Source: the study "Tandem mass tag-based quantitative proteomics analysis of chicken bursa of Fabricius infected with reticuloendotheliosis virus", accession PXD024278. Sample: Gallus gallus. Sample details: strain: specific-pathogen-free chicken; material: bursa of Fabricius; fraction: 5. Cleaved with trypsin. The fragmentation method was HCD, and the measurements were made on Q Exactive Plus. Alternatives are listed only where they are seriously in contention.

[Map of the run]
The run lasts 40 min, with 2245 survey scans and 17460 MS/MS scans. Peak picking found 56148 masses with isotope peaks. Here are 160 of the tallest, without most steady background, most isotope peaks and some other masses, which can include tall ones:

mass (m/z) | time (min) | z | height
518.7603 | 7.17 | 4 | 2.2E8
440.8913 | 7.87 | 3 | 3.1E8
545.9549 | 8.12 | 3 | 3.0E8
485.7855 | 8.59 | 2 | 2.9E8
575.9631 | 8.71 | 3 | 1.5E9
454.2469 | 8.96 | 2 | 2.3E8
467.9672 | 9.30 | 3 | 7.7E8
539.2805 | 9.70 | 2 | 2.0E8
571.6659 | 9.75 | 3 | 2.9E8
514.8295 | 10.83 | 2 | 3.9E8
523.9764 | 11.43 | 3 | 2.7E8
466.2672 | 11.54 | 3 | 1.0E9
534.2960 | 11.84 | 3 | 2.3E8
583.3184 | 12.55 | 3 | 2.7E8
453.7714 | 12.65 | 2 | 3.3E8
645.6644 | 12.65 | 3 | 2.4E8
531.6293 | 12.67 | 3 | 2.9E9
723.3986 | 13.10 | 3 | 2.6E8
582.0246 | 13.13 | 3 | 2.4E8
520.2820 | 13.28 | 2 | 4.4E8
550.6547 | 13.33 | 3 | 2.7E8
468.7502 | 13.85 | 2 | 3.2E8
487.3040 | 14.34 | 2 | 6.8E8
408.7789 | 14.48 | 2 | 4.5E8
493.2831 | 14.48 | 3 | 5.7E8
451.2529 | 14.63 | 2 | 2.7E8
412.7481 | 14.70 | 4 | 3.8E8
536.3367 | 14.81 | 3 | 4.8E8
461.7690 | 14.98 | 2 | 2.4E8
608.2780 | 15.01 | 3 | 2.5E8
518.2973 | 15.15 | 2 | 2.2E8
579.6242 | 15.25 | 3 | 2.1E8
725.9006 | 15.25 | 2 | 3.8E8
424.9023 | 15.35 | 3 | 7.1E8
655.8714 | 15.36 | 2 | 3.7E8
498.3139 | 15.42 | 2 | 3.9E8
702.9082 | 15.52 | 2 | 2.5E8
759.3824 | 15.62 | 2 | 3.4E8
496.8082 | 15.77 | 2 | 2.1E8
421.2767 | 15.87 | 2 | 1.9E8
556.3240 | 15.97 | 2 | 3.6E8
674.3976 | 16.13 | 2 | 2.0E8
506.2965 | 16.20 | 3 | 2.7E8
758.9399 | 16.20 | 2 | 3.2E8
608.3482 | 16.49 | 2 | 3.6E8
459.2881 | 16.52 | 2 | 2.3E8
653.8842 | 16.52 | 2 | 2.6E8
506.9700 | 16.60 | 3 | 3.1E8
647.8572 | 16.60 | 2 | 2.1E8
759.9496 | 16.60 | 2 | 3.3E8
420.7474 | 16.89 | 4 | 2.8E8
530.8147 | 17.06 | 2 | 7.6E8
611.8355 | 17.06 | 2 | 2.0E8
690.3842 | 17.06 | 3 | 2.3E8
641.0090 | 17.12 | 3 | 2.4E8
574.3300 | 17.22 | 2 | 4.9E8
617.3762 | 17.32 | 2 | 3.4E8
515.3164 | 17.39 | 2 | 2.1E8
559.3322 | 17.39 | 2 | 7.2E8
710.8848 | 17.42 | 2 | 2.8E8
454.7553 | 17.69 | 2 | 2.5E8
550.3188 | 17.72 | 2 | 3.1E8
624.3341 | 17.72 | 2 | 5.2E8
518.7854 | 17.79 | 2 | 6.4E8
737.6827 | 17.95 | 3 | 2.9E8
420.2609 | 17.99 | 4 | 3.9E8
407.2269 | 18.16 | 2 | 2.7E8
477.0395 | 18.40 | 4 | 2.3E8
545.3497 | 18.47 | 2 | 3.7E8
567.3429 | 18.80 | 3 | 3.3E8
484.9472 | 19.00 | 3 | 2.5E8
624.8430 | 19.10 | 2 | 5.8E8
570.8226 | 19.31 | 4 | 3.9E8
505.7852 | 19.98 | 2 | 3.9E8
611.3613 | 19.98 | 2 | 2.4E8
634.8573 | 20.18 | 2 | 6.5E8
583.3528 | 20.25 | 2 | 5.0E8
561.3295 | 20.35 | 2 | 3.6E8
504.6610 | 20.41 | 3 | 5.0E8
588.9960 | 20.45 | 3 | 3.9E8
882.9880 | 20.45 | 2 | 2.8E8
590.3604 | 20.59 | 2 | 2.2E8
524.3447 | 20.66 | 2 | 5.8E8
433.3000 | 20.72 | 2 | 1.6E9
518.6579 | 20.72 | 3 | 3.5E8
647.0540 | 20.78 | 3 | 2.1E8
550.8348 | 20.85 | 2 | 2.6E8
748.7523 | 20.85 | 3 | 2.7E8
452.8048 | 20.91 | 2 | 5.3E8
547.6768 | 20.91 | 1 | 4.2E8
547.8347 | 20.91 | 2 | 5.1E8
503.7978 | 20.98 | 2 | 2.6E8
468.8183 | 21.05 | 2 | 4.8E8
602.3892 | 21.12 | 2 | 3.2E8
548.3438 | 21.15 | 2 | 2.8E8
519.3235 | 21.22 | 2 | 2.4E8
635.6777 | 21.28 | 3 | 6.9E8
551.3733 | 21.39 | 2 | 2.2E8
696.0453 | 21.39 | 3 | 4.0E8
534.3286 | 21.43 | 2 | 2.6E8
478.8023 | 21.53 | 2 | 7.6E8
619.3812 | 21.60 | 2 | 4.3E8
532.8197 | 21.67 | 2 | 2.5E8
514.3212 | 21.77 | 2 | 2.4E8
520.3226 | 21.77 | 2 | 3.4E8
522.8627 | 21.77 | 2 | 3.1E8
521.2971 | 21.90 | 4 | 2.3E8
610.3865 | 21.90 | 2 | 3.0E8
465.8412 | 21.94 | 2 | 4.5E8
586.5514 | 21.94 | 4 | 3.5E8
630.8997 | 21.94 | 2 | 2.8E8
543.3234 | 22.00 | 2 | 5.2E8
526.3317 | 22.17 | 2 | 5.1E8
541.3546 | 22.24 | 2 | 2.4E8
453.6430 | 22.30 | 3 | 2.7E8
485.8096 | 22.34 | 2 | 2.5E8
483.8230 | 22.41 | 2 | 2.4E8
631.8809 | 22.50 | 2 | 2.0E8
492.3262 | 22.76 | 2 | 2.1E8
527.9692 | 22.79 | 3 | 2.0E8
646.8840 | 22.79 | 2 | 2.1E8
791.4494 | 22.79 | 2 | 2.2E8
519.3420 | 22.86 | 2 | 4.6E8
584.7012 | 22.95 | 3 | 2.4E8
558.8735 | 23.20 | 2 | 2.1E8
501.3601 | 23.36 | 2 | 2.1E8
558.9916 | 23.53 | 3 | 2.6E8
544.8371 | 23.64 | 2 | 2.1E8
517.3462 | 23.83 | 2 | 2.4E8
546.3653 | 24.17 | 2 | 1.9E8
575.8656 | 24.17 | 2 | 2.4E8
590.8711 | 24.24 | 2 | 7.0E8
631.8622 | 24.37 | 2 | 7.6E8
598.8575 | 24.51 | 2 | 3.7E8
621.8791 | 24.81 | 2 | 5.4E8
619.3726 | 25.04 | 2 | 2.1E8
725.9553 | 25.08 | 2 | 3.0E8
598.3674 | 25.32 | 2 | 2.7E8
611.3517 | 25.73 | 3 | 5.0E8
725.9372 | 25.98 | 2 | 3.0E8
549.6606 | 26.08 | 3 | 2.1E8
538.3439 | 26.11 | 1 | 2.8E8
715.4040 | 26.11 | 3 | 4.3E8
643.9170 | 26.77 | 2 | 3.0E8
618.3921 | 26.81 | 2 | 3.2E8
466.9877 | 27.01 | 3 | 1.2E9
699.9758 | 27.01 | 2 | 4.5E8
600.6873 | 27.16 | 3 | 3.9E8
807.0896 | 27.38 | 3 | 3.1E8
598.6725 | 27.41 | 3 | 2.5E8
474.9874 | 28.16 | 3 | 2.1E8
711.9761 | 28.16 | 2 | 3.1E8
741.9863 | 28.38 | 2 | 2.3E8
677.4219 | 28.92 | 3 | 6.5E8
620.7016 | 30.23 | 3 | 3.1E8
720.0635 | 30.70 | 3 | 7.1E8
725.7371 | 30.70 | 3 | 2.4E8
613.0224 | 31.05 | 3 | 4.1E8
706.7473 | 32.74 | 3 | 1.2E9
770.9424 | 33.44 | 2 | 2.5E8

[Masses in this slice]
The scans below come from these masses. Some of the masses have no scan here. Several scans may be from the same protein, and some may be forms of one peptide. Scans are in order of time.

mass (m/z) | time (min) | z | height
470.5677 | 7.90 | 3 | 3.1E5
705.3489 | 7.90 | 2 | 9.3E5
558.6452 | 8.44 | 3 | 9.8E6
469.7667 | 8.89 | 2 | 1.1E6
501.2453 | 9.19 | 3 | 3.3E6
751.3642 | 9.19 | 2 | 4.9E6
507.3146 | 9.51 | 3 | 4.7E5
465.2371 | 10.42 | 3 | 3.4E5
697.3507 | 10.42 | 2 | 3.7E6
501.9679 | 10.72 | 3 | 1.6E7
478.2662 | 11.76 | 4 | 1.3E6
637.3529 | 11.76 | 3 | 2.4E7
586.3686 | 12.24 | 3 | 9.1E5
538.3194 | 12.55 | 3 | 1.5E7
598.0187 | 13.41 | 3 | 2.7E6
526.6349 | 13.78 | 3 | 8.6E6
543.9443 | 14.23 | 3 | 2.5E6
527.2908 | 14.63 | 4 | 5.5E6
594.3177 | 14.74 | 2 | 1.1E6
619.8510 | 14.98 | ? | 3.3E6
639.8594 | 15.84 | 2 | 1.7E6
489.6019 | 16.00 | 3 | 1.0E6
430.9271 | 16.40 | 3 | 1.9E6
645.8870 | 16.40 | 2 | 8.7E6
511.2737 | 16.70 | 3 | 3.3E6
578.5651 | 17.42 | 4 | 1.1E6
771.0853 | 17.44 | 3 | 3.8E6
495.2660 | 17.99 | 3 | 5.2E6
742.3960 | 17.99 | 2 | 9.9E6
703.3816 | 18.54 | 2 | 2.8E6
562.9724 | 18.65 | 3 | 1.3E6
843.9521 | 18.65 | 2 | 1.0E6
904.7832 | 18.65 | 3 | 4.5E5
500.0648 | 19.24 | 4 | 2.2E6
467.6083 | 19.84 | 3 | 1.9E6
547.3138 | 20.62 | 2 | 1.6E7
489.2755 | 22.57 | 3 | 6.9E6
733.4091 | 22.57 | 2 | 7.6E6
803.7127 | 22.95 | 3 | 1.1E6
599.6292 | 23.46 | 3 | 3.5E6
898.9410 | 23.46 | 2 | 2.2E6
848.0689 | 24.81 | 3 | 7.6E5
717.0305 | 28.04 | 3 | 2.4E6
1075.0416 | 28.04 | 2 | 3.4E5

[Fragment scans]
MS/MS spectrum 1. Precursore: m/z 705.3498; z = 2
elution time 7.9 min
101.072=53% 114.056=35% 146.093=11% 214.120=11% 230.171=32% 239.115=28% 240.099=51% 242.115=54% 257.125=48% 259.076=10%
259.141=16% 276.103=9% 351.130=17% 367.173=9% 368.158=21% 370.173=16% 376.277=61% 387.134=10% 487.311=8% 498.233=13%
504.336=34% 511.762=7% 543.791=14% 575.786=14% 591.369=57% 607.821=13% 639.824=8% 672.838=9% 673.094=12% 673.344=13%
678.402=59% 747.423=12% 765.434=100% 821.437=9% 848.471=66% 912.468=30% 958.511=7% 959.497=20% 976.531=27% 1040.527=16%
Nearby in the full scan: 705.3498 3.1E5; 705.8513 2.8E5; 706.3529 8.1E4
Explained peaks:
mz,ion
376.28,y1 +K(tmt)
504.34,y2 +Q
591.37,y3 +S
678.40,y4 +S
765.43,y5 +S
912.47,y6 +M(ox)
1040.53,y7 +Q
114.06,b1 +(ac)-A
242.12,b2 +Q
370.17,b3 +Q
498.23,b4 +Q
487.31,y2-NH3
747.42,y5-H2O
848.47,y6-CH4SO
976.53,y7-CH4SO
511.76,y7-H2O++
575.79,y8-H2O++
639.82,y9-H2O++
214.12,a2
257.13,int(QQ)
276.10,int(QM(ox))
101.07,immonium Q
230.17,whole tag
Interpretation: (ac)-AQQQM(ox)SSSQK(tmt) (confidence 0.99)

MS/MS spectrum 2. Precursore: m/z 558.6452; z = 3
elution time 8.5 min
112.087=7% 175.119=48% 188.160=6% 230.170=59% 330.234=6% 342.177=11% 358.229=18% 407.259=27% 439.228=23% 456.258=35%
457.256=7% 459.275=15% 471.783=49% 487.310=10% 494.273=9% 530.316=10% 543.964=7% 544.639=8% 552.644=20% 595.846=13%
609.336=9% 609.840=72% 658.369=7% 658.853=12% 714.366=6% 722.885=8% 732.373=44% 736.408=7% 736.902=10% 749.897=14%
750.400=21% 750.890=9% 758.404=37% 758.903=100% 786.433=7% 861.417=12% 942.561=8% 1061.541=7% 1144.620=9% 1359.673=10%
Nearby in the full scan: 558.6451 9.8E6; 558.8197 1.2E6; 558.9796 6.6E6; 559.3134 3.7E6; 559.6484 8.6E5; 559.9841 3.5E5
Explained peaks:
mz,ion
175.12,y1 +R
456.26,y4 +PPS
407.26,y5++ +K(tmt)
942.56,y6 +E
471.78,y6++
1144.62,y8 +SD
658.85,y10++ +TA
358.23,b1 +(tmt)-Q
459.28,b2 +T
530.32,b3 +A
732.37,b5 +SD
861.42,b6 +E
609.84,b7++ +K(tmt)
658.37,b8++ +P
342.18,y3-NH3
439.23,y4-NH3
714.37,b5-H2O
330.23,a1
552.64,parent-H2O+++
487.31,int(EK(tmt))
112.09,immonium R-NH3
230.17,whole tag
Interpretation: (tmt)-QTASDEK(tmt)PPSR (confidence 0.99)

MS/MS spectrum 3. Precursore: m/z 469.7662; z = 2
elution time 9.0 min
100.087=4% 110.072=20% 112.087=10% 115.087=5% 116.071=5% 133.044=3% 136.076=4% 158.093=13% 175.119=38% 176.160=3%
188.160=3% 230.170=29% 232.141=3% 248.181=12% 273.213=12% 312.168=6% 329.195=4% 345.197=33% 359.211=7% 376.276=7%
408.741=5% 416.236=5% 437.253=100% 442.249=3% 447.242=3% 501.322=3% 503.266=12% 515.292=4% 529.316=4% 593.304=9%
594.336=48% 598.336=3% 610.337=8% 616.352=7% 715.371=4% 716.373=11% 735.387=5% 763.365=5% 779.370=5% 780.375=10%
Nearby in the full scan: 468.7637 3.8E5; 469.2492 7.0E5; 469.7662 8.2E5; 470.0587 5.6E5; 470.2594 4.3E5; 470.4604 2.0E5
Explained peaks:
mz,ion
175.12,y1 +R
232.14,y2 +G
329.20,y3 +P
594.34,y6 +PPA
345.20,b1 +(tmt)-D
442.25,b2 +P
610.34,b4 +PA
158.09,y1-NH3
312.17,y3-NH3
112.09,immonium R-NH3
230.17,whole tag
Interpretation: (tmt)-DPPAPGR (confidence 0.95)

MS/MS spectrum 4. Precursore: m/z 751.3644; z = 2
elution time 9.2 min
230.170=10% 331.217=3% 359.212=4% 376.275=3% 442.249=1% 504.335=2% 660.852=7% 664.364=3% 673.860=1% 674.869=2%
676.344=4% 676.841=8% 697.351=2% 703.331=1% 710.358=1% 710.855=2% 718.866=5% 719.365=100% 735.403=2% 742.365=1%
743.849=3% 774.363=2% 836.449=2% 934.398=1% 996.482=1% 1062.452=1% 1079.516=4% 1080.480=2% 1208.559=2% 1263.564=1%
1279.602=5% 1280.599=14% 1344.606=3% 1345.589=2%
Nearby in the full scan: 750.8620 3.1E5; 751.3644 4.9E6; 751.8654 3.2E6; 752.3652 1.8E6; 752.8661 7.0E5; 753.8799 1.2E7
Explained peaks:
mz,ion
376.28,y1 +K(tmt)
504.34,y2 +Q
664.36,y3 +C(cam)
735.40,y4 +A
836.45,y5 +T
996.48,y6 +C(cam)
359.21,b1 +(tmt)-E
1079.52,y7-CH4SO
442.25,b2-CH4SO
703.33,b4-CH4SO
774.36,b5-CH4SO
934.40,b6-CH4SO
1062.45,b7-CH4SO
331.22,a1
719.37,parent-CH4SO++
742.37,parent-H2O++
230.17,whole tag
Interpretation: (tmt)-EM(ox)C(cam)TAC(cam)QK(tmt) (confidence 0.90)

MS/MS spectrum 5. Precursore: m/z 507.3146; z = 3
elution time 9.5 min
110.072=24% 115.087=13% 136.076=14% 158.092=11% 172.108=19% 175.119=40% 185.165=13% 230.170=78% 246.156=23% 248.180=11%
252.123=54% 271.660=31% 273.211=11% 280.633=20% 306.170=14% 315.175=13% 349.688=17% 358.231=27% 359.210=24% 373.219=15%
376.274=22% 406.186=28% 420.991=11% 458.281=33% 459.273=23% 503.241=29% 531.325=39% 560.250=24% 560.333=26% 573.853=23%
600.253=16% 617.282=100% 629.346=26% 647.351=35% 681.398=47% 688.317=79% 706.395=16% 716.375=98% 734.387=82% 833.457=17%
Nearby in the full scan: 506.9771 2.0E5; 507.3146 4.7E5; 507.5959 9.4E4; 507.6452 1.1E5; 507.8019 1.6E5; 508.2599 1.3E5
Explained peaks:
mz,ion
175.12,y1 +R
373.22,y3 +PT
531.33,y7++
359.21,b1 +(tmt)-E
458.28,b2 +V
573.85,b6++
158.09,y1-NH3
110.07,immonium H
230.17,whole tag
Interpretation: (tmt)-EVPPHK(tmt)PTR as its M+1 isotope (confidence 0.90)

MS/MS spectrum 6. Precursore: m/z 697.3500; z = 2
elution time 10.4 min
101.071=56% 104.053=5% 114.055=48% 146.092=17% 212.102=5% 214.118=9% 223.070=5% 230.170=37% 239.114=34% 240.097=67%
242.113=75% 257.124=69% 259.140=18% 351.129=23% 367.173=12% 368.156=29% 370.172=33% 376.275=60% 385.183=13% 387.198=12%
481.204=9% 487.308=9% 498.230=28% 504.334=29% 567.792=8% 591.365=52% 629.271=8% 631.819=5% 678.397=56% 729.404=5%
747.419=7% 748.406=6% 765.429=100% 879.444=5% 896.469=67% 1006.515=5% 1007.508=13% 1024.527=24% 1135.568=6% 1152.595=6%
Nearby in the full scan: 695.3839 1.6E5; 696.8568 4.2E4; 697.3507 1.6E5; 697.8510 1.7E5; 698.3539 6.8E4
Relative to scan 1, the neutral mass is about 16.00 Da lighter. Recurring here: scan 1's b2, b3, b4, y1, y2, y3, y4 and y5. Moved by the same mass: scan 1's y6 to 896.47, y7 to 1024.53.
Explained peaks:
mz,ion
376.28,y1 +K(tmt)
504.33,y2 +Q
591.37,y3 +S
678.40,y4 +S
765.43,y5 +S
896.47,y6 +M
1024.53,y7 +Q
1152.60,y8 +Q
114.06,b1 +(ac)-A
242.11,b2 +Q
370.17,b3 +Q
498.23,b4 +Q
629.27,b5 +M
487.31,y2-NH3
747.42,y5-H2O
748.41,y5-NH3
879.44,y6-NH3
1006.52,y7-H2O
1007.51,y7-NH3
1135.57,y8-NH3
567.79,y8-H2O++
631.82,y9-H2O++
481.20,b4-NH3
214.12,a2
257.12,int(QQ)
385.18,int(QQQ)
101.07,immonium Q
104.05,immonium M
230.17,whole tag
Interpretation: (ac)-AQQQMSSSQK(tmt) (confidence 0.99)

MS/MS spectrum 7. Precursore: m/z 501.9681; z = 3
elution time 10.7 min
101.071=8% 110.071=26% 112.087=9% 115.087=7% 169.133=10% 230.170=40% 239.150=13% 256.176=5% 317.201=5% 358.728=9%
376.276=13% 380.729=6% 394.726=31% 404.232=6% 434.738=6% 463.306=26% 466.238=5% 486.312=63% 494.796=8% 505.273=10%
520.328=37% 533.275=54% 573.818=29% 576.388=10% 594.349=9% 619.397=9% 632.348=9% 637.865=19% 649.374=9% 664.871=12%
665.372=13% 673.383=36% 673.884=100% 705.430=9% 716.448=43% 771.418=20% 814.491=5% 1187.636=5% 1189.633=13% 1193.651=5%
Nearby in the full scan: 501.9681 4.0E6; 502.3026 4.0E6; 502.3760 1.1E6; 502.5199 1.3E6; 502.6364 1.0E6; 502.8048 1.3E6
Explained peaks:
mz,ion
376.28,y1 +K(tmt)
463.31,y2 +S
520.33,y3 +G
619.40,y4 +V
716.45,y5 +P
358.73,y5++
486.31,y7++ +VR
594.35,y9++ +SE
317.20,b1 +(tmt)-S
404.23,b2 +S
533.28,b3 +E
632.35,b4 +V
394.73,b5++ +R
771.42,b5-NH3
434.74,b6-NH3++
256.18,int(VR)
112.09,immonium R-NH3
230.17,whole tag
Interpretation: (tmt)-SSEVRPVGSK(tmt) (confidence 0.99)

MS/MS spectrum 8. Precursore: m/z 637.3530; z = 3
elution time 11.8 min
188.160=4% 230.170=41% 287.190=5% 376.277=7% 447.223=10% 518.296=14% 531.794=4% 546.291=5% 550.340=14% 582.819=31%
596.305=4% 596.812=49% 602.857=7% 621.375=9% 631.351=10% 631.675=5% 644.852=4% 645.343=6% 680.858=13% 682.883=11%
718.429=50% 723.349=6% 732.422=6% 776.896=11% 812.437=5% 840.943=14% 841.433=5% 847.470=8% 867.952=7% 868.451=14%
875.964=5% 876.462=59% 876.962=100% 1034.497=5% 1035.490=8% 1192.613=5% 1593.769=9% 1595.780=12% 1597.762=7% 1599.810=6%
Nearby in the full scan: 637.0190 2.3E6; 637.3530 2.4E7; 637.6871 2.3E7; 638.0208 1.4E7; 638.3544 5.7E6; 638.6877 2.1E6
Explained peaks:
mz,ion
376.28,y1 +K(tmt)
550.34,y3 +SS
621.38,y4 +A
718.43,y5 +P
847.47,y6 +E
602.86,y7++ +K(tmt)
682.88,y8++ +C(cam)
732.42,y9++ +V
812.44,y10++ +C(cam)
287.19,b1 +(tmt)-G
447.22,b2 +C(cam)
546.29,b3 +V
1192.61,b6 +C(cam)K(tmt)E
596.81,b6++
645.34,b7++ +P
680.86,b8++ +A
518.30,a3
631.35,parent-H2O+++
631.68,parent-NH3+++
230.17,whole tag
Interpretation: (tmt)-GC(cam)VC(cam)K(tmt)EPASSK(tmt) (confidence 0.99)

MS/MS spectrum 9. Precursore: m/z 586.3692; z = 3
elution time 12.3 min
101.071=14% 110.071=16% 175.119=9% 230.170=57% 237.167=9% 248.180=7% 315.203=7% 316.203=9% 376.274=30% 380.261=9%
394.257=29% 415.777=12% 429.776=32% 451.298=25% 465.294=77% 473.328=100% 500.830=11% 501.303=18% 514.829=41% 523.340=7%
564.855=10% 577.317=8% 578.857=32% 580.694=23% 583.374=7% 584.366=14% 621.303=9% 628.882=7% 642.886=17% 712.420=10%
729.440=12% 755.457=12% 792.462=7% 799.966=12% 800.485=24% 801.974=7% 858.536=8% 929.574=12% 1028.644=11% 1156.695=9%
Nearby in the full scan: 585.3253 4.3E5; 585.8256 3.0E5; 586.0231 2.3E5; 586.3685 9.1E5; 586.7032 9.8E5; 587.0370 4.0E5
Explained peaks:
mz,ion
376.27,y1 +K(tmt)
473.33,y2 +P
237.17,y2++
729.44,y4 +QQ
394.26,b3++ +(tmt)-K(tmt)AE
858.54,b4 +A
429.78,b4++
929.57,b5 +A
465.29,b5++
1028.64,b6 +V
514.83,b6++
1156.70,b7 +Q
578.86,b7++
642.89,b8++ +Q
583.37,y3-H2O
584.37,y3-NH3
712.42,y4-NH3
577.32,y9-NH3++
580.69,parent-NH3+++
101.07,immonium Q
230.17,whole tag
Interpretation: (tmt)-K(tmt)AEAAVQQPK(tmt) (confidence 0.99)

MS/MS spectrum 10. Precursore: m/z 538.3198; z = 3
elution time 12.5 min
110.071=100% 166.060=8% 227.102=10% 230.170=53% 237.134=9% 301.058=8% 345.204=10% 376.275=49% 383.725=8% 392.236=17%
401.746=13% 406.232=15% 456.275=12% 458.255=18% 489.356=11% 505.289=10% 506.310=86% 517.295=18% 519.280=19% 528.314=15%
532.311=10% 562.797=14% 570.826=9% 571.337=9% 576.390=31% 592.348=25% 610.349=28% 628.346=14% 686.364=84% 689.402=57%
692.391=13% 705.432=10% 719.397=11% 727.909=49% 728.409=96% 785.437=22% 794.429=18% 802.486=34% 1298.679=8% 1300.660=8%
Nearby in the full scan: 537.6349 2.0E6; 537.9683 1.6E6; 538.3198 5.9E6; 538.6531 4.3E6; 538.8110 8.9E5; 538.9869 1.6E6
Explained peaks:
mz,ion
376.28,y1 +K(tmt)
489.36,y2 +I
576.39,y3 +S
705.43,y4 +E
802.49,y5 +P
401.75,y5++
570.83,y9++
406.23,b6++
519.28,b8++ +PE
562.80,b9++ +S
456.28,b2-NH3
610.35,b4-NH3
794.43,b6-NH3
532.31,parent-H2O+++
230.17,whole tag
Interpretation: (tmt)-SRPGPSPESIK(tmt) (confidence 0.99)

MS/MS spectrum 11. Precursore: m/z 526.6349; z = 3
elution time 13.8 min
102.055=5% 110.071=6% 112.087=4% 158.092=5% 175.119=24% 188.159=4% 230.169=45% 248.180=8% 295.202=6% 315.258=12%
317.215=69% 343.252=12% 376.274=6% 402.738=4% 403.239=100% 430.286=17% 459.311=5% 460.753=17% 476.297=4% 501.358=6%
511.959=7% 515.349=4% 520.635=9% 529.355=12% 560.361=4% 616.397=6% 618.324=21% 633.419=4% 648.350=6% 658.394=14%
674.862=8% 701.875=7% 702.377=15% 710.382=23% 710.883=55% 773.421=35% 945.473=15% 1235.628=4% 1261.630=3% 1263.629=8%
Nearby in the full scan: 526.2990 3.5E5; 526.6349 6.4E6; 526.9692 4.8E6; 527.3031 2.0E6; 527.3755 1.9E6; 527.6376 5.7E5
Explained peaks:
mz,ion
175.12,y1 +R
773.42,y6
460.75,y7++ +F
1235.63,y10 +SLD
618.32,y10++
343.25,b1 +(tmt)-L
430.29,b2 +S
658.39,b4 +LD
702.38,b10++
158.09,y1-NH3
315.26,a1
520.64,parent-H2O+++
112.09,immonium R-NH3
230.17,whole tag
Interpretation: (tmt)-LSLDFLDDVRR (confidence 0.90)

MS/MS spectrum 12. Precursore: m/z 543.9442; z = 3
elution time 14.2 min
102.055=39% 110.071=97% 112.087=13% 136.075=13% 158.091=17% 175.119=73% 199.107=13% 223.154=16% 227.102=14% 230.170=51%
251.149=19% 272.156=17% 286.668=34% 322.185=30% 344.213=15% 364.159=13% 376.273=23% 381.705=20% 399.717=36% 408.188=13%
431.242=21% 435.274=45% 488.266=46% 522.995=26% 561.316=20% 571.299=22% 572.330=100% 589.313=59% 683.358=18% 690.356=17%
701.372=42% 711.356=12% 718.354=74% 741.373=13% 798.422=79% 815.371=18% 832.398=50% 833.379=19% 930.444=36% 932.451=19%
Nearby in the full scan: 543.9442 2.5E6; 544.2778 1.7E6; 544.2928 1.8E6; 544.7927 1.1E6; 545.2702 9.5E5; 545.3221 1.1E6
Explained peaks:
mz,ion
175.12,y1 +R
322.19,y2 +F
435.27,y3 +I
572.33,y4 +H
286.67,y4++
701.37,y5 +E
798.42,y6 +P
399.72,y6++
344.21,b1 +(tmt)-N
431.24,b2 +S
488.27,b3 +G
589.31,b4 +T
718.35,b5 +E
832.40,b6 +N
158.09,y1-NH3
683.36,y5-H2O
571.30,b4-H2O
815.37,b6-NH3
561.32,a4
690.36,a5
199.11,int(PE-CO)
223.15,int(HI-CO)
227.10,int(PE)
251.15,int(HI)
364.16,int(PEH)
102.06,immonium E
110.07,immonium H
112.09,immonium R-NH3
230.17,whole tag
Interpretation: (tmt)-NSGTENPEHIFR (confidence 0.99)

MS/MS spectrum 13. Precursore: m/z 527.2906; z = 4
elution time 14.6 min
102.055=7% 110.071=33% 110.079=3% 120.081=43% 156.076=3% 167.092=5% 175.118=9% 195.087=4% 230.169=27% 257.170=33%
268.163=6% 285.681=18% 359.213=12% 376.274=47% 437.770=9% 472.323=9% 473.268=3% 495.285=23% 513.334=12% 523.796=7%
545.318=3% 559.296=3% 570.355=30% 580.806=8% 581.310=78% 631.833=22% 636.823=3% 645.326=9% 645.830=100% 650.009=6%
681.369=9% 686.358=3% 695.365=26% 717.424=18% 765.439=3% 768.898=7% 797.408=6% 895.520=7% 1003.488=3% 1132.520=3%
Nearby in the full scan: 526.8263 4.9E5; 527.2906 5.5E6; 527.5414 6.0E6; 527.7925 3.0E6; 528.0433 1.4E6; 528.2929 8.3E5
Explained peaks:
mz,ion
376.27,y1 +K(tmt)
513.33,y2 +H
257.17,y2++
570.36,y3 +G
285.68,y3++
717.42,y4 +F
359.21,y4++
473.27,y6++ +EV
559.30,y8++ +GD
437.77,b4++
495.29,b5++ +D
523.80,b6++ +G
581.31,b7++ +D
645.83,b8++ +E
695.37,b9++ +V
768.90,b10++ +F
797.41,b11++ +G
636.82,b8-H2O++
686.36,b9-H2O++
167.09,int(GH-CO)
195.09,int(GH)
102.06,immonium E
110.07,immonium H
120.08,immonium F
230.17,whole tag
Interpretation: (tmt)-GTK(tmt)EDGDEVFGHK(tmt) (confidence 0.99)

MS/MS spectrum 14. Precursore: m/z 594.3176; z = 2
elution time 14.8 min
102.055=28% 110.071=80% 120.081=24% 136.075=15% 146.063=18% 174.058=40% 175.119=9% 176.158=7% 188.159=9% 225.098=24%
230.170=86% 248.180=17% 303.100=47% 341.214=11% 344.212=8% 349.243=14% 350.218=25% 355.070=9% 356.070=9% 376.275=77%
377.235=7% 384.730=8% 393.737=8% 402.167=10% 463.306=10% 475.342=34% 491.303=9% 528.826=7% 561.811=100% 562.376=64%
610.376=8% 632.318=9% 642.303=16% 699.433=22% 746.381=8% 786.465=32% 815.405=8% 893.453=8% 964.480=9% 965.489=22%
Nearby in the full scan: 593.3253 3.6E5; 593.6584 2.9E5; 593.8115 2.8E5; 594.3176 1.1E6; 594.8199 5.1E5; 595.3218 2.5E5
Explained peaks:
mz,ion
376.28,y1 +K(tmt)
475.34,y2 +V
562.38,y3 +S
699.43,y4 +H
350.22,y4++
786.47,y5 +S
393.74,y5++
174.06,b1 +(ac)-M
303.10,b2 +E
402.17,b3 +V
341.21,y4-H2O++
384.73,y5-H2O++
146.06,a1
225.10,int(SH)
102.06,immonium E
110.07,immonium H
230.17,whole tag
Interpretation: (ac)-MEVSHSVK(tmt) (confidence 0.99)

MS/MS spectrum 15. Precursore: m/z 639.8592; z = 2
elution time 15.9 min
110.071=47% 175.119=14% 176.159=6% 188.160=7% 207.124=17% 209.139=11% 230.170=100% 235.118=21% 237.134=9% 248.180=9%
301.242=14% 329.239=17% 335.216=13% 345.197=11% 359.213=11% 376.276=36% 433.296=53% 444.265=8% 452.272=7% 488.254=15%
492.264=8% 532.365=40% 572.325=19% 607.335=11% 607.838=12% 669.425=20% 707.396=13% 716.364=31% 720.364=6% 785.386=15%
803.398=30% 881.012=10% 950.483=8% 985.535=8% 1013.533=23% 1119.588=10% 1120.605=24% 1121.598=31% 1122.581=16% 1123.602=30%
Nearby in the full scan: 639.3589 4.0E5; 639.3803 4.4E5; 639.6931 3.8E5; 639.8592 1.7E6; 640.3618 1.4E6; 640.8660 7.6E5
Explained peaks:
mz,ion
376.28,y1 +K(tmt)
707.40,y4 +AME
950.48,y6 +QD
329.24,b1 +(tmt)-V
572.33,b3 +QD
345.20,y4-H2O++
301.24,a1
230.17,whole tag
Interpretation: (tmt)-VQDAMEK(tmt) (confidence 0.90)

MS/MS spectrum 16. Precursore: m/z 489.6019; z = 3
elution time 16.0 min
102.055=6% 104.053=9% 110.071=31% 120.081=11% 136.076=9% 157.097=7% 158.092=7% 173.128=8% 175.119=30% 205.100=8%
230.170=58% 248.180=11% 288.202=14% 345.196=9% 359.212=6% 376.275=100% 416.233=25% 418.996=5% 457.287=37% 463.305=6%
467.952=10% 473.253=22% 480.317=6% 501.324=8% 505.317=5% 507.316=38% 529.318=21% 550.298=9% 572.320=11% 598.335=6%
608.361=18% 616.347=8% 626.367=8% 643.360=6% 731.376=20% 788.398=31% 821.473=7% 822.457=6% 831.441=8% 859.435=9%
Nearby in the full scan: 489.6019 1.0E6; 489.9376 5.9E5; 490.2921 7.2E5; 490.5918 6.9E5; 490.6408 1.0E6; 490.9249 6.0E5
Explained peaks:
mz,ion
376.28,y1 +K(tmt)
507.32,y2 +M
608.36,y3 +T
359.21,b1 +(tmt)-E
416.23,b2 +G
529.32,b3 +I
616.35,b4 +S
731.38,b5 +D
788.40,b6 +G
859.44,b7 +A
598.34,b4-H2O
501.32,a3
831.44,a7
102.06,immonium E
104.05,immonium M
230.17,whole tag
Interpretation: (tmt)-EGISDGATMK(tmt) (confidence 0.99)

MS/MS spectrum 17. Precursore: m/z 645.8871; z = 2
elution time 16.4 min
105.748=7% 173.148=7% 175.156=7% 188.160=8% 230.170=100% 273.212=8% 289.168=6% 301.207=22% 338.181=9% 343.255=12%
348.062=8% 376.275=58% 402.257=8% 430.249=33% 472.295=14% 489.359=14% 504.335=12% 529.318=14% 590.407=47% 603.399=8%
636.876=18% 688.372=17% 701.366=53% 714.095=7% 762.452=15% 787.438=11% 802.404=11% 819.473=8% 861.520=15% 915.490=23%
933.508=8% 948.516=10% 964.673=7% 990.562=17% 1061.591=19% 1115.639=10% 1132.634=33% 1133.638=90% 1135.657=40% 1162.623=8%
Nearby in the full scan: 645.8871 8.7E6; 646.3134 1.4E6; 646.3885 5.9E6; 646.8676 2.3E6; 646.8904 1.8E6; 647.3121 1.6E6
Explained peaks:
mz,ion
376.28,y1 +K(tmt)
489.36,y2 +I
590.41,y3 +T
762.45,y5 +GD
861.52,y6 +V
990.56,y7 +E
301.21,b1 +(tmt)-A
430.25,b2 +E
529.32,b3 +V
701.37,b5 +GD
802.40,b6 +T
915.49,b7 +I
273.21,a1
402.26,a2
636.88,parent-H2O++
230.17,whole tag
Interpretation: (tmt)-AEVGDTIK(tmt) (confidence 0.99)

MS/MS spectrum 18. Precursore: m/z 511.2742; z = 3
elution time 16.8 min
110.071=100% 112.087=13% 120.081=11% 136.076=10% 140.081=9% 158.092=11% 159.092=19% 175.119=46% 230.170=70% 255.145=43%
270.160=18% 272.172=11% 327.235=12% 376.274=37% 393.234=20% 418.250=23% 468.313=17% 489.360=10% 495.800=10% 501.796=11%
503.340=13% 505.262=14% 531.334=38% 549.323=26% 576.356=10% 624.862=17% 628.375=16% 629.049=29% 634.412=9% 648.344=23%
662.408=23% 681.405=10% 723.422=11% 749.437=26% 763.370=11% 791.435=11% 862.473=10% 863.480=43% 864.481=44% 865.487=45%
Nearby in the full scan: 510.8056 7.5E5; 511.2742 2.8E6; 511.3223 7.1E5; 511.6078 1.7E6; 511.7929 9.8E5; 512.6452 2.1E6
Explained peaks:
mz,ion
175.12,y1 +R
648.34,y5
763.37,y6 +D
418.25,b2 +(tmt)-TS
531.33,b3 +L
158.09,y1-NH3
503.34,a3
110.07,immonium H
112.09,immonium R-NH3
159.09,immonium W
230.17,whole tag
Interpretation: (tmt)-TSLHTDSSWIR (confidence 0.70)
Further peaks fit a co-eluting peptide: (tmt)-YVGLSPR/2 at m/z 510.81, with y2 272.17, b3 549.32, y6 628.38, b4 662.41, b5 749.44

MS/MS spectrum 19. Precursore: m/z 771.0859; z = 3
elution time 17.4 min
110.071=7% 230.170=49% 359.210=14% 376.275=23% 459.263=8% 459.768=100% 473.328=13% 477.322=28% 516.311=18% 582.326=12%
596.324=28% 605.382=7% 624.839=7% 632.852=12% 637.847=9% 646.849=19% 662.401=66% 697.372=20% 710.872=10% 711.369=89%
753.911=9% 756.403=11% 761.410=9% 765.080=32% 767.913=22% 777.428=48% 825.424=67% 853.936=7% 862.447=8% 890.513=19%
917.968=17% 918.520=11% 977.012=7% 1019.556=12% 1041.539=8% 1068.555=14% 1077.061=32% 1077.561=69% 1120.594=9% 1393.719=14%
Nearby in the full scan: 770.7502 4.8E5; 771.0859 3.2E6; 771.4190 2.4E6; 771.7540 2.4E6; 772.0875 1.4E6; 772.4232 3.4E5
Explained peaks:
mz,ion
376.28,y1 +K(tmt)
477.32,y2 +T
605.38,y3 +Q
662.40,y4 +G
777.43,y5 +D
890.51,y6 +I
1019.56,y7 +E
1120.59,y8 +T
1393.72,y10 +IC(cam)
977.01,y13++ +SK(tmt)D
359.21,b1 +(tmt)-E
918.52,b4 +SK(tmt)D
459.77,b4++
516.31,b5++ +I
596.32,b6++ +C(cam)
646.85,b7++ +T
711.37,b8++ +E
767.91,b9++ +I
825.42,b10++ +D
853.94,b11++ +G
917.97,b12++ +Q
637.85,b7-H2O++
765.08,parent-H2O+++
230.17,whole tag
Interpretation: (tmt)-ESK(tmt)DIC(cam)TEIDGQTK(tmt) (confidence 0.99)

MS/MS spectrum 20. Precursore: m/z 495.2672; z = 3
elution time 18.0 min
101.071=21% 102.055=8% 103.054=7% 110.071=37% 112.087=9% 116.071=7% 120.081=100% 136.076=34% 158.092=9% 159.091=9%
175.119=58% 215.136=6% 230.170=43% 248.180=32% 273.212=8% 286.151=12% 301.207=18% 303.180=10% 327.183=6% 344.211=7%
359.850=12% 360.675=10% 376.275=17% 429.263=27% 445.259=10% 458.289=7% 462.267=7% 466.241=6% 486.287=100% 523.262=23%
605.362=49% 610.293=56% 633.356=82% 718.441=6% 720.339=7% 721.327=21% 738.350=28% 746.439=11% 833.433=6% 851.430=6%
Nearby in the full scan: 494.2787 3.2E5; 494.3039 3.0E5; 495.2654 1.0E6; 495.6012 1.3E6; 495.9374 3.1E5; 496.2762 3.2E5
Explained peaks:
mz,ion
175.12,y1 +R
303.18,y2 +Q
466.24,y3 +Y
523.26,y4 +G
610.29,y5 +S
738.35,y6 +Q
851.43,y7 +L
301.21,b1 +(tmt)-A
429.26,b2 +Q
486.29,b3 +G
633.36,b4 +F
746.44,b5 +L
158.09,y1-NH3
286.15,y2-NH3
720.34,y6-H2O
721.33,y6-NH3
360.68,y6-H2O++
833.43,y7-H2O
273.21,a1
458.29,a3
605.36,a4
718.44,a5
101.07,immonium Q
112.09,immonium R-NH3
120.08,immonium F
136.08,immonium Y
230.17,whole tag
Interpretation: (tmt)-AQGFLQSGYQR (confidence 0.99)

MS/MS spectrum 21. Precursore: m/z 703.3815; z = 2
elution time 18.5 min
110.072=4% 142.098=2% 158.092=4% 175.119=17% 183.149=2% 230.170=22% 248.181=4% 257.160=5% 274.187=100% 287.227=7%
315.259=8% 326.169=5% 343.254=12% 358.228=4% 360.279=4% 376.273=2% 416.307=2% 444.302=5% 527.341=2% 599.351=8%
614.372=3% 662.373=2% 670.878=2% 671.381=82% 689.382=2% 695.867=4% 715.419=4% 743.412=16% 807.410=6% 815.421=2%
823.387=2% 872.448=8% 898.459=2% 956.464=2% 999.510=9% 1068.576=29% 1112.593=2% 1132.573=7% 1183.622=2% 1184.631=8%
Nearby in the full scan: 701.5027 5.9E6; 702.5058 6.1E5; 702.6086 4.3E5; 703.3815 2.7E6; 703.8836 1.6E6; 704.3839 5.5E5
Explained peaks:
mz,ion
175.12,y1 +R
274.19,y2 +V
599.35,y5 +PID
815.42,y7 +SE
343.25,b1 +(tmt)-I
444.30,b2 +T
807.41,b5 +M(ox)SE
1132.57,b8 +PID
158.09,y1-NH3
257.16,y2-NH3
898.46,y8-CH4SO
999.51,y9-CH4SO
527.34,b3-CH4SO
614.37,b4-CH4SO
743.41,b5-CH4SO
1068.58,b8-CH4SO
315.26,a1
416.31,a2
671.38,parent-CH4SO++
326.17,int(PID)
230.17,whole tag
Interpretation: (tmt)-ITM(ox)SEPIDVR (confidence 0.99)

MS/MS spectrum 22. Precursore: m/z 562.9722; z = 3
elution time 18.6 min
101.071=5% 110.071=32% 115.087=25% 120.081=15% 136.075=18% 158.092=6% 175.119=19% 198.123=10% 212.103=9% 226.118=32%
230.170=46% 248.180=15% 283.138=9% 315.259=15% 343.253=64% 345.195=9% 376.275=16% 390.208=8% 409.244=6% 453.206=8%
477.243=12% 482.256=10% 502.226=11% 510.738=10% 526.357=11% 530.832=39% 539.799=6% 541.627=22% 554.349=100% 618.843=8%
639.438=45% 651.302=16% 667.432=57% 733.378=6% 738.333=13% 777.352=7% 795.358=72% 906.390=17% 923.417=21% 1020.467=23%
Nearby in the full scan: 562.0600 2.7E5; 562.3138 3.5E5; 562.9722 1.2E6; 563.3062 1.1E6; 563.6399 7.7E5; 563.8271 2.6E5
Explained peaks:
mz,ion
175.12,y1 +R
390.21,y4 +AGS
477.24,y5 +S
651.30,y7 +SS
738.33,y8 +S
795.36,y9 +G
923.42,y10 +Q
1020.47,y11 +P
510.74,y11++
343.25,b1 +(tmt)-L
554.35,b3 +PN
667.43,b4 +L
158.09,y1-NH3
777.35,y9-H2O
906.39,y10-NH3
453.21,y10-H2O++
502.23,y11-NH3++
315.26,a1
526.36,a3
639.44,a4
198.12,int(PQ-CO)
212.10,int(PN)
226.12,int(PQ)
283.14,int(PQG)
101.07,immonium Q
230.17,whole tag
Interpretation: (tmt)-LPNLPQGSSSSAGSR (confidence 0.99)

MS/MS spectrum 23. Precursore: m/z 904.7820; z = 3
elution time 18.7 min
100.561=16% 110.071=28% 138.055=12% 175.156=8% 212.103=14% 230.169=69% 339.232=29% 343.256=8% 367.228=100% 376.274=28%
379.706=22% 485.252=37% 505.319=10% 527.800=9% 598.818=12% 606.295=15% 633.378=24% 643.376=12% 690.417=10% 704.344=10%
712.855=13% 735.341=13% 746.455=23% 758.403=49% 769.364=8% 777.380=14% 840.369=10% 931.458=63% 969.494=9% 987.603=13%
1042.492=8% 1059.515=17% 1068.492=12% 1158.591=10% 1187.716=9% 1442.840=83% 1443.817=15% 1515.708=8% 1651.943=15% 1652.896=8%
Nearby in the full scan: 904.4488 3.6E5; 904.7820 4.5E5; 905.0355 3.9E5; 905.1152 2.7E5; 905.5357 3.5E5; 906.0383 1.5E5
Explained peaks:
mz,ion
606.30,y5
735.34,y6 +E
931.46,y8 +PV
1059.52,y9 +Q
1158.59,y10 +V
1515.71,y14
343.26,b1 +(tmt)-L
643.38,b3 +YH
758.40,b4 +D
379.71,b4++
969.49,b6 +PN
485.25,b6++
598.82,b8++ +IN
712.86,b11++ +GGN
777.38,b12++ +E
1042.49,y9-NH3
704.34,b11-NH3++
110.07,immonium H
230.17,whole tag
Interpretation: (tmt)-LYHDPNINGGNEVQPVEGNPYR as its M+1 isotope (confidence 0.99)

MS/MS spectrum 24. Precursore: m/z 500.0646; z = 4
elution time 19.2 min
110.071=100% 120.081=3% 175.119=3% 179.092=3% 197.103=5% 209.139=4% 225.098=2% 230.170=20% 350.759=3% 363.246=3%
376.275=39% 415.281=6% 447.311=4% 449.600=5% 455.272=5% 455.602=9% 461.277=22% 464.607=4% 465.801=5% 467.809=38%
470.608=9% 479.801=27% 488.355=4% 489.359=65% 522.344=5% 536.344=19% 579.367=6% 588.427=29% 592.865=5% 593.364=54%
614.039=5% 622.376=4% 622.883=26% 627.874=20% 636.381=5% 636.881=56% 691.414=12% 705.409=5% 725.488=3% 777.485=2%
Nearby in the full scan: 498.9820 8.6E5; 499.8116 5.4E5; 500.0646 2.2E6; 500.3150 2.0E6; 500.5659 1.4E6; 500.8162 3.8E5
Explained peaks: none made
Interpretation: unidentified

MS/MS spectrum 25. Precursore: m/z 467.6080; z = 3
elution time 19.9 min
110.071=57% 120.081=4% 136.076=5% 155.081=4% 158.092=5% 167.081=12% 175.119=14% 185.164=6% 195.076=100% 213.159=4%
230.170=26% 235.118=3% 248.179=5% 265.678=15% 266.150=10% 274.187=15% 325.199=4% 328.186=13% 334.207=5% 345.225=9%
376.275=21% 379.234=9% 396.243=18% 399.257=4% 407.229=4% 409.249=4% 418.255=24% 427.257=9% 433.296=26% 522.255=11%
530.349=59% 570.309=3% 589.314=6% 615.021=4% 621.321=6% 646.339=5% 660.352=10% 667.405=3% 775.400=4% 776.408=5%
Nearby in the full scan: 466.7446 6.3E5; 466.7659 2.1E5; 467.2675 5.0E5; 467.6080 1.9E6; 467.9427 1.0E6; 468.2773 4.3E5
Explained peaks:
mz,ion
376.28,y1 +K(tmt)
667.41,y4 +GYA
334.21,y4++
621.32,b3 +(tmt)-M(ox)IM
136.08,immonium Y
230.17,whole tag
Interpretation: (tmt)-M(ox)IMLGYAK(tmt) (confidence 0.25); or (tmt)-MIM(ox)LGYAK(tmt) (confidence 0.15)
The peaks do not settle the modification site.

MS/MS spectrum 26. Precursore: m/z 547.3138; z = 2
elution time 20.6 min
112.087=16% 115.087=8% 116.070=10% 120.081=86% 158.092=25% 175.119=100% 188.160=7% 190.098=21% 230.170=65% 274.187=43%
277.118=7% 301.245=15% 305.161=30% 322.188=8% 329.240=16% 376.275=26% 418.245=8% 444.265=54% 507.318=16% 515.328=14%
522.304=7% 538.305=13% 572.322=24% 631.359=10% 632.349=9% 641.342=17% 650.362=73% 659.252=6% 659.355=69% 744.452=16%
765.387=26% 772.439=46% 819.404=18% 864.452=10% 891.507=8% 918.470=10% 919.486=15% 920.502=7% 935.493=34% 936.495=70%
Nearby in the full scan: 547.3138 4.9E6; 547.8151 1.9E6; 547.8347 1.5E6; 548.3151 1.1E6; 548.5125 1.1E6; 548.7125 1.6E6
Explained peaks:
mz,ion
175.12,y1 +R
322.19,y2 +F
522.30,y4 +SL
650.36,y5 +Q
765.39,y6 +D
329.24,b1 +(tmt)-V
444.27,b2 +D
572.32,b3 +Q
659.36,b4 +S
772.44,b5 +L
158.09,y1-NH3
305.16,y2-NH3
418.25,y3-NH3
632.35,y5-H2O
641.34,b4-H2O
301.25,a1
631.36,a4
538.31,parent-H2O++
112.09,immonium R-NH3
120.08,immonium F
230.17,whole tag
Interpretation: (tmt)-VDQSLFR (confidence 0.99)

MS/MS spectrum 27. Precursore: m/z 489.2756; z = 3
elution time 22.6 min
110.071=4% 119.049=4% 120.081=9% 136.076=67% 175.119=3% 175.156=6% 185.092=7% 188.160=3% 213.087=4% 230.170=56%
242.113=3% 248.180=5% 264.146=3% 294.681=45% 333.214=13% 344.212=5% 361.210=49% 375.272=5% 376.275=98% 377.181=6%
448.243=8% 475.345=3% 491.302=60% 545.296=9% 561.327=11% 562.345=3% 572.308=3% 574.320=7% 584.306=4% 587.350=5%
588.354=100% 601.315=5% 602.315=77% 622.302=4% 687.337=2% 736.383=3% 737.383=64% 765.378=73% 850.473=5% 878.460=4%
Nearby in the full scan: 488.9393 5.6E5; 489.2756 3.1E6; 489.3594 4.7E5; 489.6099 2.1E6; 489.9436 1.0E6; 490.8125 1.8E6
Explained peaks:
mz,ion
376.28,y1 +K(tmt)
491.30,y2 +D
588.35,y3 +P
294.68,y3++
361.21,b1 +(tmt)-M
545.30,b3 +PS
602.32,b4 +G
765.38,b5 +Y
878.46,b6 +I
584.31,b4-H2O
333.21,a1
574.32,a4
737.38,a5
850.47,a6
185.09,int(PS)
213.09,int(PD)
242.11,int(PSG)
136.08,immonium Y
230.17,whole tag
Interpretation: (tmt)-MPSGYIPDK(tmt) (confidence 0.99)

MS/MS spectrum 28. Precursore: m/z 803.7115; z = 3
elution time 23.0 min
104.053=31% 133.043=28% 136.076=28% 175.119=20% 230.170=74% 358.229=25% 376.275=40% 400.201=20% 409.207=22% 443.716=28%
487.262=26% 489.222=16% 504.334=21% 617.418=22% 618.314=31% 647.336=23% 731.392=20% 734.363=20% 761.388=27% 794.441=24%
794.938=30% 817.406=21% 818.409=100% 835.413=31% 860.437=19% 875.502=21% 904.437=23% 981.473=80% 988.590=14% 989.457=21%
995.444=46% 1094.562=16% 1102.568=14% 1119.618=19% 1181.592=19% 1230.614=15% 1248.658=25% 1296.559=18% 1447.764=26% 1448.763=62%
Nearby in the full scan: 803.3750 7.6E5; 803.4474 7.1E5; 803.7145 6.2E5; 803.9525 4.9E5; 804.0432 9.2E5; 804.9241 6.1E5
Explained peaks:
mz,ion
175.12,y1 +R
761.39,y7
818.41,y8 +G
981.47,y9 +Y
1094.56,y10 +L
1181.59,y11 +S
647.34,b4
734.36,b5 +S
835.41,b6 +T
995.44,b7 +C(cam)
817.41,b6-H2O
1296.56,b10-H2O
104.05,immonium M
133.04,immonium C(cam)
136.08,immonium Y
230.17,whole tag
Interpretation: (tmt)-GLSC(cam)STC(cam)MTSLYGGTNNLSR as its M+1 isotope (confidence 0.99)

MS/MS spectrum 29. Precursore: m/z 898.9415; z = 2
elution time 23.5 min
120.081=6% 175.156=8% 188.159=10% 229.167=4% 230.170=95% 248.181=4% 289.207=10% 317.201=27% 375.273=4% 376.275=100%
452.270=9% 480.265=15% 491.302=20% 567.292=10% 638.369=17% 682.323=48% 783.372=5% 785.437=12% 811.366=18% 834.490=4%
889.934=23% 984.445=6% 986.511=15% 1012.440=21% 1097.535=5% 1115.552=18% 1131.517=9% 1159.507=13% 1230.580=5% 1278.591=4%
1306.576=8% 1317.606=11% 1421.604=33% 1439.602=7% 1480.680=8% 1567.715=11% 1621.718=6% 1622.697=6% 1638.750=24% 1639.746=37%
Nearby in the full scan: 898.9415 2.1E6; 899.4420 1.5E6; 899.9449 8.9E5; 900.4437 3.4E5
Explained peaks:
mz,ion
376.28,y1 +K(tmt)
491.30,y2 +D
638.37,y3 +F
785.44,y4 +F
986.51,y6 +SN
1115.55,y7 +E
1230.58,y8 +D
1317.61,y9 +S
1480.68,y10 +Y
317.20,b1 +(tmt)-S
480.27,b2 +Y
567.29,b3 +S
682.32,b4 +D
811.37,b5 +E
1012.44,b7 +SN
1159.51,b8 +F
1306.58,b9 +F
1421.60,b10 +D
1097.54,y7-H2O
289.21,a1
452.27,a2
783.37,a5
984.45,a7
1131.52,a8
889.93,parent-H2O++
120.08,immonium F
230.17,whole tag
Interpretation: (tmt)-SYSDESNFFDK(tmt) (confidence 0.99)

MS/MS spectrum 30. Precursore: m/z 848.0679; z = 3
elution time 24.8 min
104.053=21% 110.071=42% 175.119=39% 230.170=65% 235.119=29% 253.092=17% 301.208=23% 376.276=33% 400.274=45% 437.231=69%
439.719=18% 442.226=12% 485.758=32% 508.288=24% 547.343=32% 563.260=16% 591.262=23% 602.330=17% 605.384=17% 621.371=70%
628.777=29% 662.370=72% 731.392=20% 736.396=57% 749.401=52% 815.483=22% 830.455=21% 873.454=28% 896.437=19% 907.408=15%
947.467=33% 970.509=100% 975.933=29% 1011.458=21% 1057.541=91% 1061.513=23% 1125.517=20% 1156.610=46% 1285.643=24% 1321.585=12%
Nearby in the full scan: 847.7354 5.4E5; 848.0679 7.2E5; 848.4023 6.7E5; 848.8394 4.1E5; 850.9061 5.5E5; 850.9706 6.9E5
Explained peaks:
mz,ion
175.12,y1 +R
508.29,y4 +AYV
621.37,y5 +I
736.40,y6 +D
873.45,y7 +H
437.23,y7++
970.51,y8 +P
485.76,y8++
1057.54,y9 +S
1156.61,y10 +V
1285.64,y11 +E
301.21,b1 +(tmt)-A
400.27,b2 +V
547.34,b3 +F
662.37,b4 +D
749.40,b5 +S
896.44,b6 +M(ox)
1011.46,b7 +D
731.39,b5-H2O
947.47,b7-CH4SO
1061.51,b8-CH4SO
1321.59,b10-CH4SO
235.12,int(PH)
253.09,int(HD)
104.05,immonium M
110.07,immonium H
230.17,whole tag
Interpretation: (tmt)-AVFDSM(ox)DNMEVSPHDIAYVR as its M+1 isotope (confidence 0.99)

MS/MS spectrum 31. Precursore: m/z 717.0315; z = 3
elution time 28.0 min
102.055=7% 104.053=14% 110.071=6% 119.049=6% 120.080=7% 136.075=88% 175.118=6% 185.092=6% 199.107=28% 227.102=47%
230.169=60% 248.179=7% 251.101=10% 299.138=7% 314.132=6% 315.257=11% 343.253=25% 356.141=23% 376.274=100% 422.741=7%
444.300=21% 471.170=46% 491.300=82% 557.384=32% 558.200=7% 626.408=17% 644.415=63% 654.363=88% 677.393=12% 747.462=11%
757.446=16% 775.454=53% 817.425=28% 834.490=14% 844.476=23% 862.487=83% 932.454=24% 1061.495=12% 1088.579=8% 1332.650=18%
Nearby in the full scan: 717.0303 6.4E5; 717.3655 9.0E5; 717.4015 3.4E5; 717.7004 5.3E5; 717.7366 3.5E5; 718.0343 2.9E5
Explained peaks:
mz,ion
376.27,y1 +K(tmt)
491.30,y2 +D
654.36,y3 +Y
817.43,y4 +Y
932.45,y5 +D
1061.50,y6 +E
343.25,b1 +(tmt)-L
444.30,b2 +T
557.38,b3 +L
644.42,b4 +S
775.45,b5 +M
862.49,b6 +S
1088.58,b8 +PE
1332.65,b10 +ED
626.41,b4-H2O
757.45,b5-H2O
844.48,b6-H2O
315.26,a1
747.46,a5
834.49,a6
185.09,int(SP)
199.11,int(PE-CO)
227.10,int(PE)
314.13,int(SPE)
356.14,int(PEE)
471.17,int(PEED)
102.06,immonium E
104.05,immonium M
136.08,immonium Y
230.17,whole tag
Interpretation: (tmt)-LTLSMSPEEDYYDK(tmt) (confidence 0.99)

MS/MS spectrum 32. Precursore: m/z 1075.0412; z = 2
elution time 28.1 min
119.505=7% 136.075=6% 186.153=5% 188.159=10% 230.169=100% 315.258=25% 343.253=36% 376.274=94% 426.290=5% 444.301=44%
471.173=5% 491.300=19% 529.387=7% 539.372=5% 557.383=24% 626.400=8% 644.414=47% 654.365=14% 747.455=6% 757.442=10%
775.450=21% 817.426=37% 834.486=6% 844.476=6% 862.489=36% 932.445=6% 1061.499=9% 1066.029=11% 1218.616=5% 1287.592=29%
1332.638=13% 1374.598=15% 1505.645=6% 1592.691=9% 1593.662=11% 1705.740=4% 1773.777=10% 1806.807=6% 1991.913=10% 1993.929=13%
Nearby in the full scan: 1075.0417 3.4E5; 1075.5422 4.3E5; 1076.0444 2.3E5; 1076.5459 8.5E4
Same neutral mass as scan 31, in a different charge state and at about the same time. Recurring here: that scan's b6, b10, y1, y2, y3, y4, y5 and y6.
Explained peaks:
mz,ion
376.27,y1 +K(tmt)
491.30,y2 +D
654.37,y3 +Y
817.43,y4 +Y
932.45,y5 +D
1061.50,y6 +E
1287.59,y8 +PE
1374.60,y9 +S
1505.65,y10 +M
1592.69,y11 +S
1806.81,y13 +TL
343.25,b1 +(tmt)-L
444.30,b2 +T
557.38,b3 +L
644.41,b4 +S
775.45,b5 +M
862.49,b6 +S
1332.64,b10
1773.78,b13 +YYD
426.29,b2-H2O
539.37,b3-H2O
626.40,b4-H2O
757.44,b5-H2O
844.48,b6-H2O
315.26,a1
529.39,a3
747.46,a5
834.49,a6
1066.03,parent-H2O++
471.17,int(PEED)
136.08,immonium Y
230.17,whole tag
Interpretation: (tmt)-LTLSMSPEEDYYDK(tmt) (confidence 0.99)

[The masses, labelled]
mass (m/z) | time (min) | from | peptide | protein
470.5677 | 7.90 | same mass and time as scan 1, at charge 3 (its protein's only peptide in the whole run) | (ac)-AQQQM(ox)SSSQK(tmt) | E2 ubiquitin-conjugating enzyme (Q5ZHR6) (rests on one peptide)
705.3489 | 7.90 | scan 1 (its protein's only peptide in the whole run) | (ac)-AQQQM(ox)SSSQK(tmt) | E2 ubiquitin-conjugating enzyme (Q5ZHR6) (rests on one peptide)
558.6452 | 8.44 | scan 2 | (tmt)-QTASDEK(tmt)PPSR | RCSD1
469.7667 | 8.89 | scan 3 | (tmt)-DPPAPGR | PHLDB1
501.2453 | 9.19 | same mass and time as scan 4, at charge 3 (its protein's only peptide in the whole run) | (tmt)-EM(ox)C(cam)TAC(cam)QK(tmt) | LIMD2 (rests on one peptide)
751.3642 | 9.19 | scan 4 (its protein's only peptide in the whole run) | (tmt)-EM(ox)C(cam)TAC(cam)QK(tmt) | LIMD2 (rests on one peptide)
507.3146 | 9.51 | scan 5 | (tmt)-EVPPHK(tmt)PTR as its M+1 isotope | RCSD1
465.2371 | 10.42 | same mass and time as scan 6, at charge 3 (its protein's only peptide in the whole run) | (ac)-AQQQMSSSQK(tmt) | E2 ubiquitin-conjugating enzyme (Q5ZHR6) (rests on one peptide)
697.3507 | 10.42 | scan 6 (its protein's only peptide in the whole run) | (ac)-AQQQMSSSQK(tmt) | E2 ubiquitin-conjugating enzyme (Q5ZHR6) (rests on one peptide)
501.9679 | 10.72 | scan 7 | (tmt)-SSEVRPVGSK(tmt) | PITRM1
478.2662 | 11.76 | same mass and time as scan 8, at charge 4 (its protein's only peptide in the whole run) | (tmt)-GC(cam)VC(cam)K(tmt)EPASSK(tmt) | Metallothionein (P68497) (rests on one peptide)
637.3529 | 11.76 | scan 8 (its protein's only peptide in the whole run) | (tmt)-GC(cam)VC(cam)K(tmt)EPASSK(tmt) | Metallothionein (P68497) (rests on one peptide)
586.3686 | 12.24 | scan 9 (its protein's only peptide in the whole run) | (tmt)-K(tmt)AEAAVQQPK(tmt) | REXO4 (rests on one peptide)
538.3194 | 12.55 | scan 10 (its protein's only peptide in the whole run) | (tmt)-SRPGPSPESIK(tmt) | DDX54 (rests on one peptide)
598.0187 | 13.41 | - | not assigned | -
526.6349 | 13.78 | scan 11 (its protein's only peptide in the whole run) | (tmt)-LSLDFLDDVRR | SEC11A (rests on one peptide)
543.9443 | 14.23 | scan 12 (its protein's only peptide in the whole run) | (tmt)-NSGTENPEHIFR | PNPLA7 (rests on one peptide)
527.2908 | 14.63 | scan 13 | (tmt)-GTK(tmt)EDGDEVFGHK(tmt) | RCSD1
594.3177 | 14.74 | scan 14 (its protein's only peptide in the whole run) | (ac)-MEVSHSVK(tmt) | LSM10 (rests on one peptide)
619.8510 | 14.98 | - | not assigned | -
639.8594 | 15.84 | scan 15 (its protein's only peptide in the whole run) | (tmt)-VQDAMEK(tmt) | COMT (rests on one peptide)
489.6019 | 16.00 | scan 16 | (tmt)-EGISDGATMK(tmt) | non-specific serine/threonine protein kinase (A0A8V0Y2F4)
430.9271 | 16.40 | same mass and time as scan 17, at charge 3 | (tmt)-AEVGDTIK(tmt) | HEPH
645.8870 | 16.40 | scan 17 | (tmt)-AEVGDTIK(tmt) | HEPH
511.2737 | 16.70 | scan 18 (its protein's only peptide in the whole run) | (tmt)-TSLHTDSSWIR (uncertain) | LMO7, if the peptide is right (rests on one peptide)
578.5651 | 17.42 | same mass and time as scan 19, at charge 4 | (tmt)-ESK(tmt)DIC(cam)TEIDGQTK(tmt) | A2ML4
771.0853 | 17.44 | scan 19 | (tmt)-ESK(tmt)DIC(cam)TEIDGQTK(tmt) | A2ML4
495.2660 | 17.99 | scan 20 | (tmt)-AQGFLQSGYQR | A2ML4
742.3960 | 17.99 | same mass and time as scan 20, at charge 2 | (tmt)-AQGFLQSGYQR | A2ML4
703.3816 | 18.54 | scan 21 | (tmt)-ITM(ox)SEPIDVR | A2ML4
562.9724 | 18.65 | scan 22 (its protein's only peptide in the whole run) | (tmt)-LPNLPQGSSSSAGSR | SGCD (rests on one peptide)
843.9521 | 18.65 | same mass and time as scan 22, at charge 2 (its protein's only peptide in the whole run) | (tmt)-LPNLPQGSSSSAGSR | SGCD (rests on one peptide)
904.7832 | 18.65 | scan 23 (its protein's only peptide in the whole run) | (tmt)-LYHDPNINGGNEVQPVEGNPYR as its M+1 isotope | NUP107 (rests on one peptide)
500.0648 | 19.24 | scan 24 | not assigned | -
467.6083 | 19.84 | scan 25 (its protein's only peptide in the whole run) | (tmt)-M(ox)IMLGYAK(tmt) (only a guess) | ADAMTS3, if the peptide is right (rests on one peptide)
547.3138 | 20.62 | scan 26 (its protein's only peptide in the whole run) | (tmt)-VDQSLFR | N-acetyl-D-glucosamine kinase (A0A8V0Z0D1) (rests on one peptide)
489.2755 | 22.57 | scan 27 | (tmt)-MPSGYIPDK(tmt) | A2ML4
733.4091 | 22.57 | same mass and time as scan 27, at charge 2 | (tmt)-MPSGYIPDK(tmt) | A2ML4
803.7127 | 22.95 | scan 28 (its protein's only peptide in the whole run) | (tmt)-GLSC(cam)STC(cam)MTSLYGGTNNLSR as its M+1 isotope | BCL10 (rests on one peptide)
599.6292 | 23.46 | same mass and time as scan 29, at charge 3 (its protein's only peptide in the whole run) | (tmt)-SYSDESNFFDK(tmt) | BCL10 (rests on one peptide)
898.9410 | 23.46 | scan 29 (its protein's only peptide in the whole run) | (tmt)-SYSDESNFFDK(tmt) | BCL10 (rests on one peptide)
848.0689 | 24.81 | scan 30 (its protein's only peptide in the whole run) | (tmt)-AVFDSM(ox)DNMEVSPHDIAYVR as its M+1 isotope | N-acetyl-D-glucosamine kinase (A0A8V0Z0D1) (rests on one peptide)
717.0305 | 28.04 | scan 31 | (tmt)-LTLSMSPEEDYYDK(tmt) | PITRM1
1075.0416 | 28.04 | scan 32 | (tmt)-LTLSMSPEEDYYDK(tmt) | PITRM1

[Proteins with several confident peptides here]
- Scans 2, 5 and 13: 3 peptides of RCSD domain containing 1 (RCSD1, A0A8V0Y4C0). These scans cover residues 52-60, 213-225 and 241-251 of its 385 residues.
- Scans 7, 31 and 32: 2 peptides of Presequence protease, mitochondrial (PITRM1, A0A8V0XRX1). These scans cover residues 497-510 and 818-827 of its 1033 residues.
- Scans 19, 20, 21 and 27: 4 peptides of Alpha-2-macroglobulin-like protein 1 (A2ML4, A0A8V1A5K3). These scans cover residues 276-289, 640-649, 1014-1024 and 1380-1388 of its 1487 residues.
- Scans 26 and 30: 2 peptides of N-acetyl-D-glucosamine kinase (LOC107051359, A0A8V0Z0D1). These scans cover residues 139-158 and 226-232 of its 316 residues.
- Scans 28 and 29: 2 peptides of B-cell lymphoma/leukemia 10 (BCL10, R4GI14). These scans cover residues 123-153 of its 244 residues.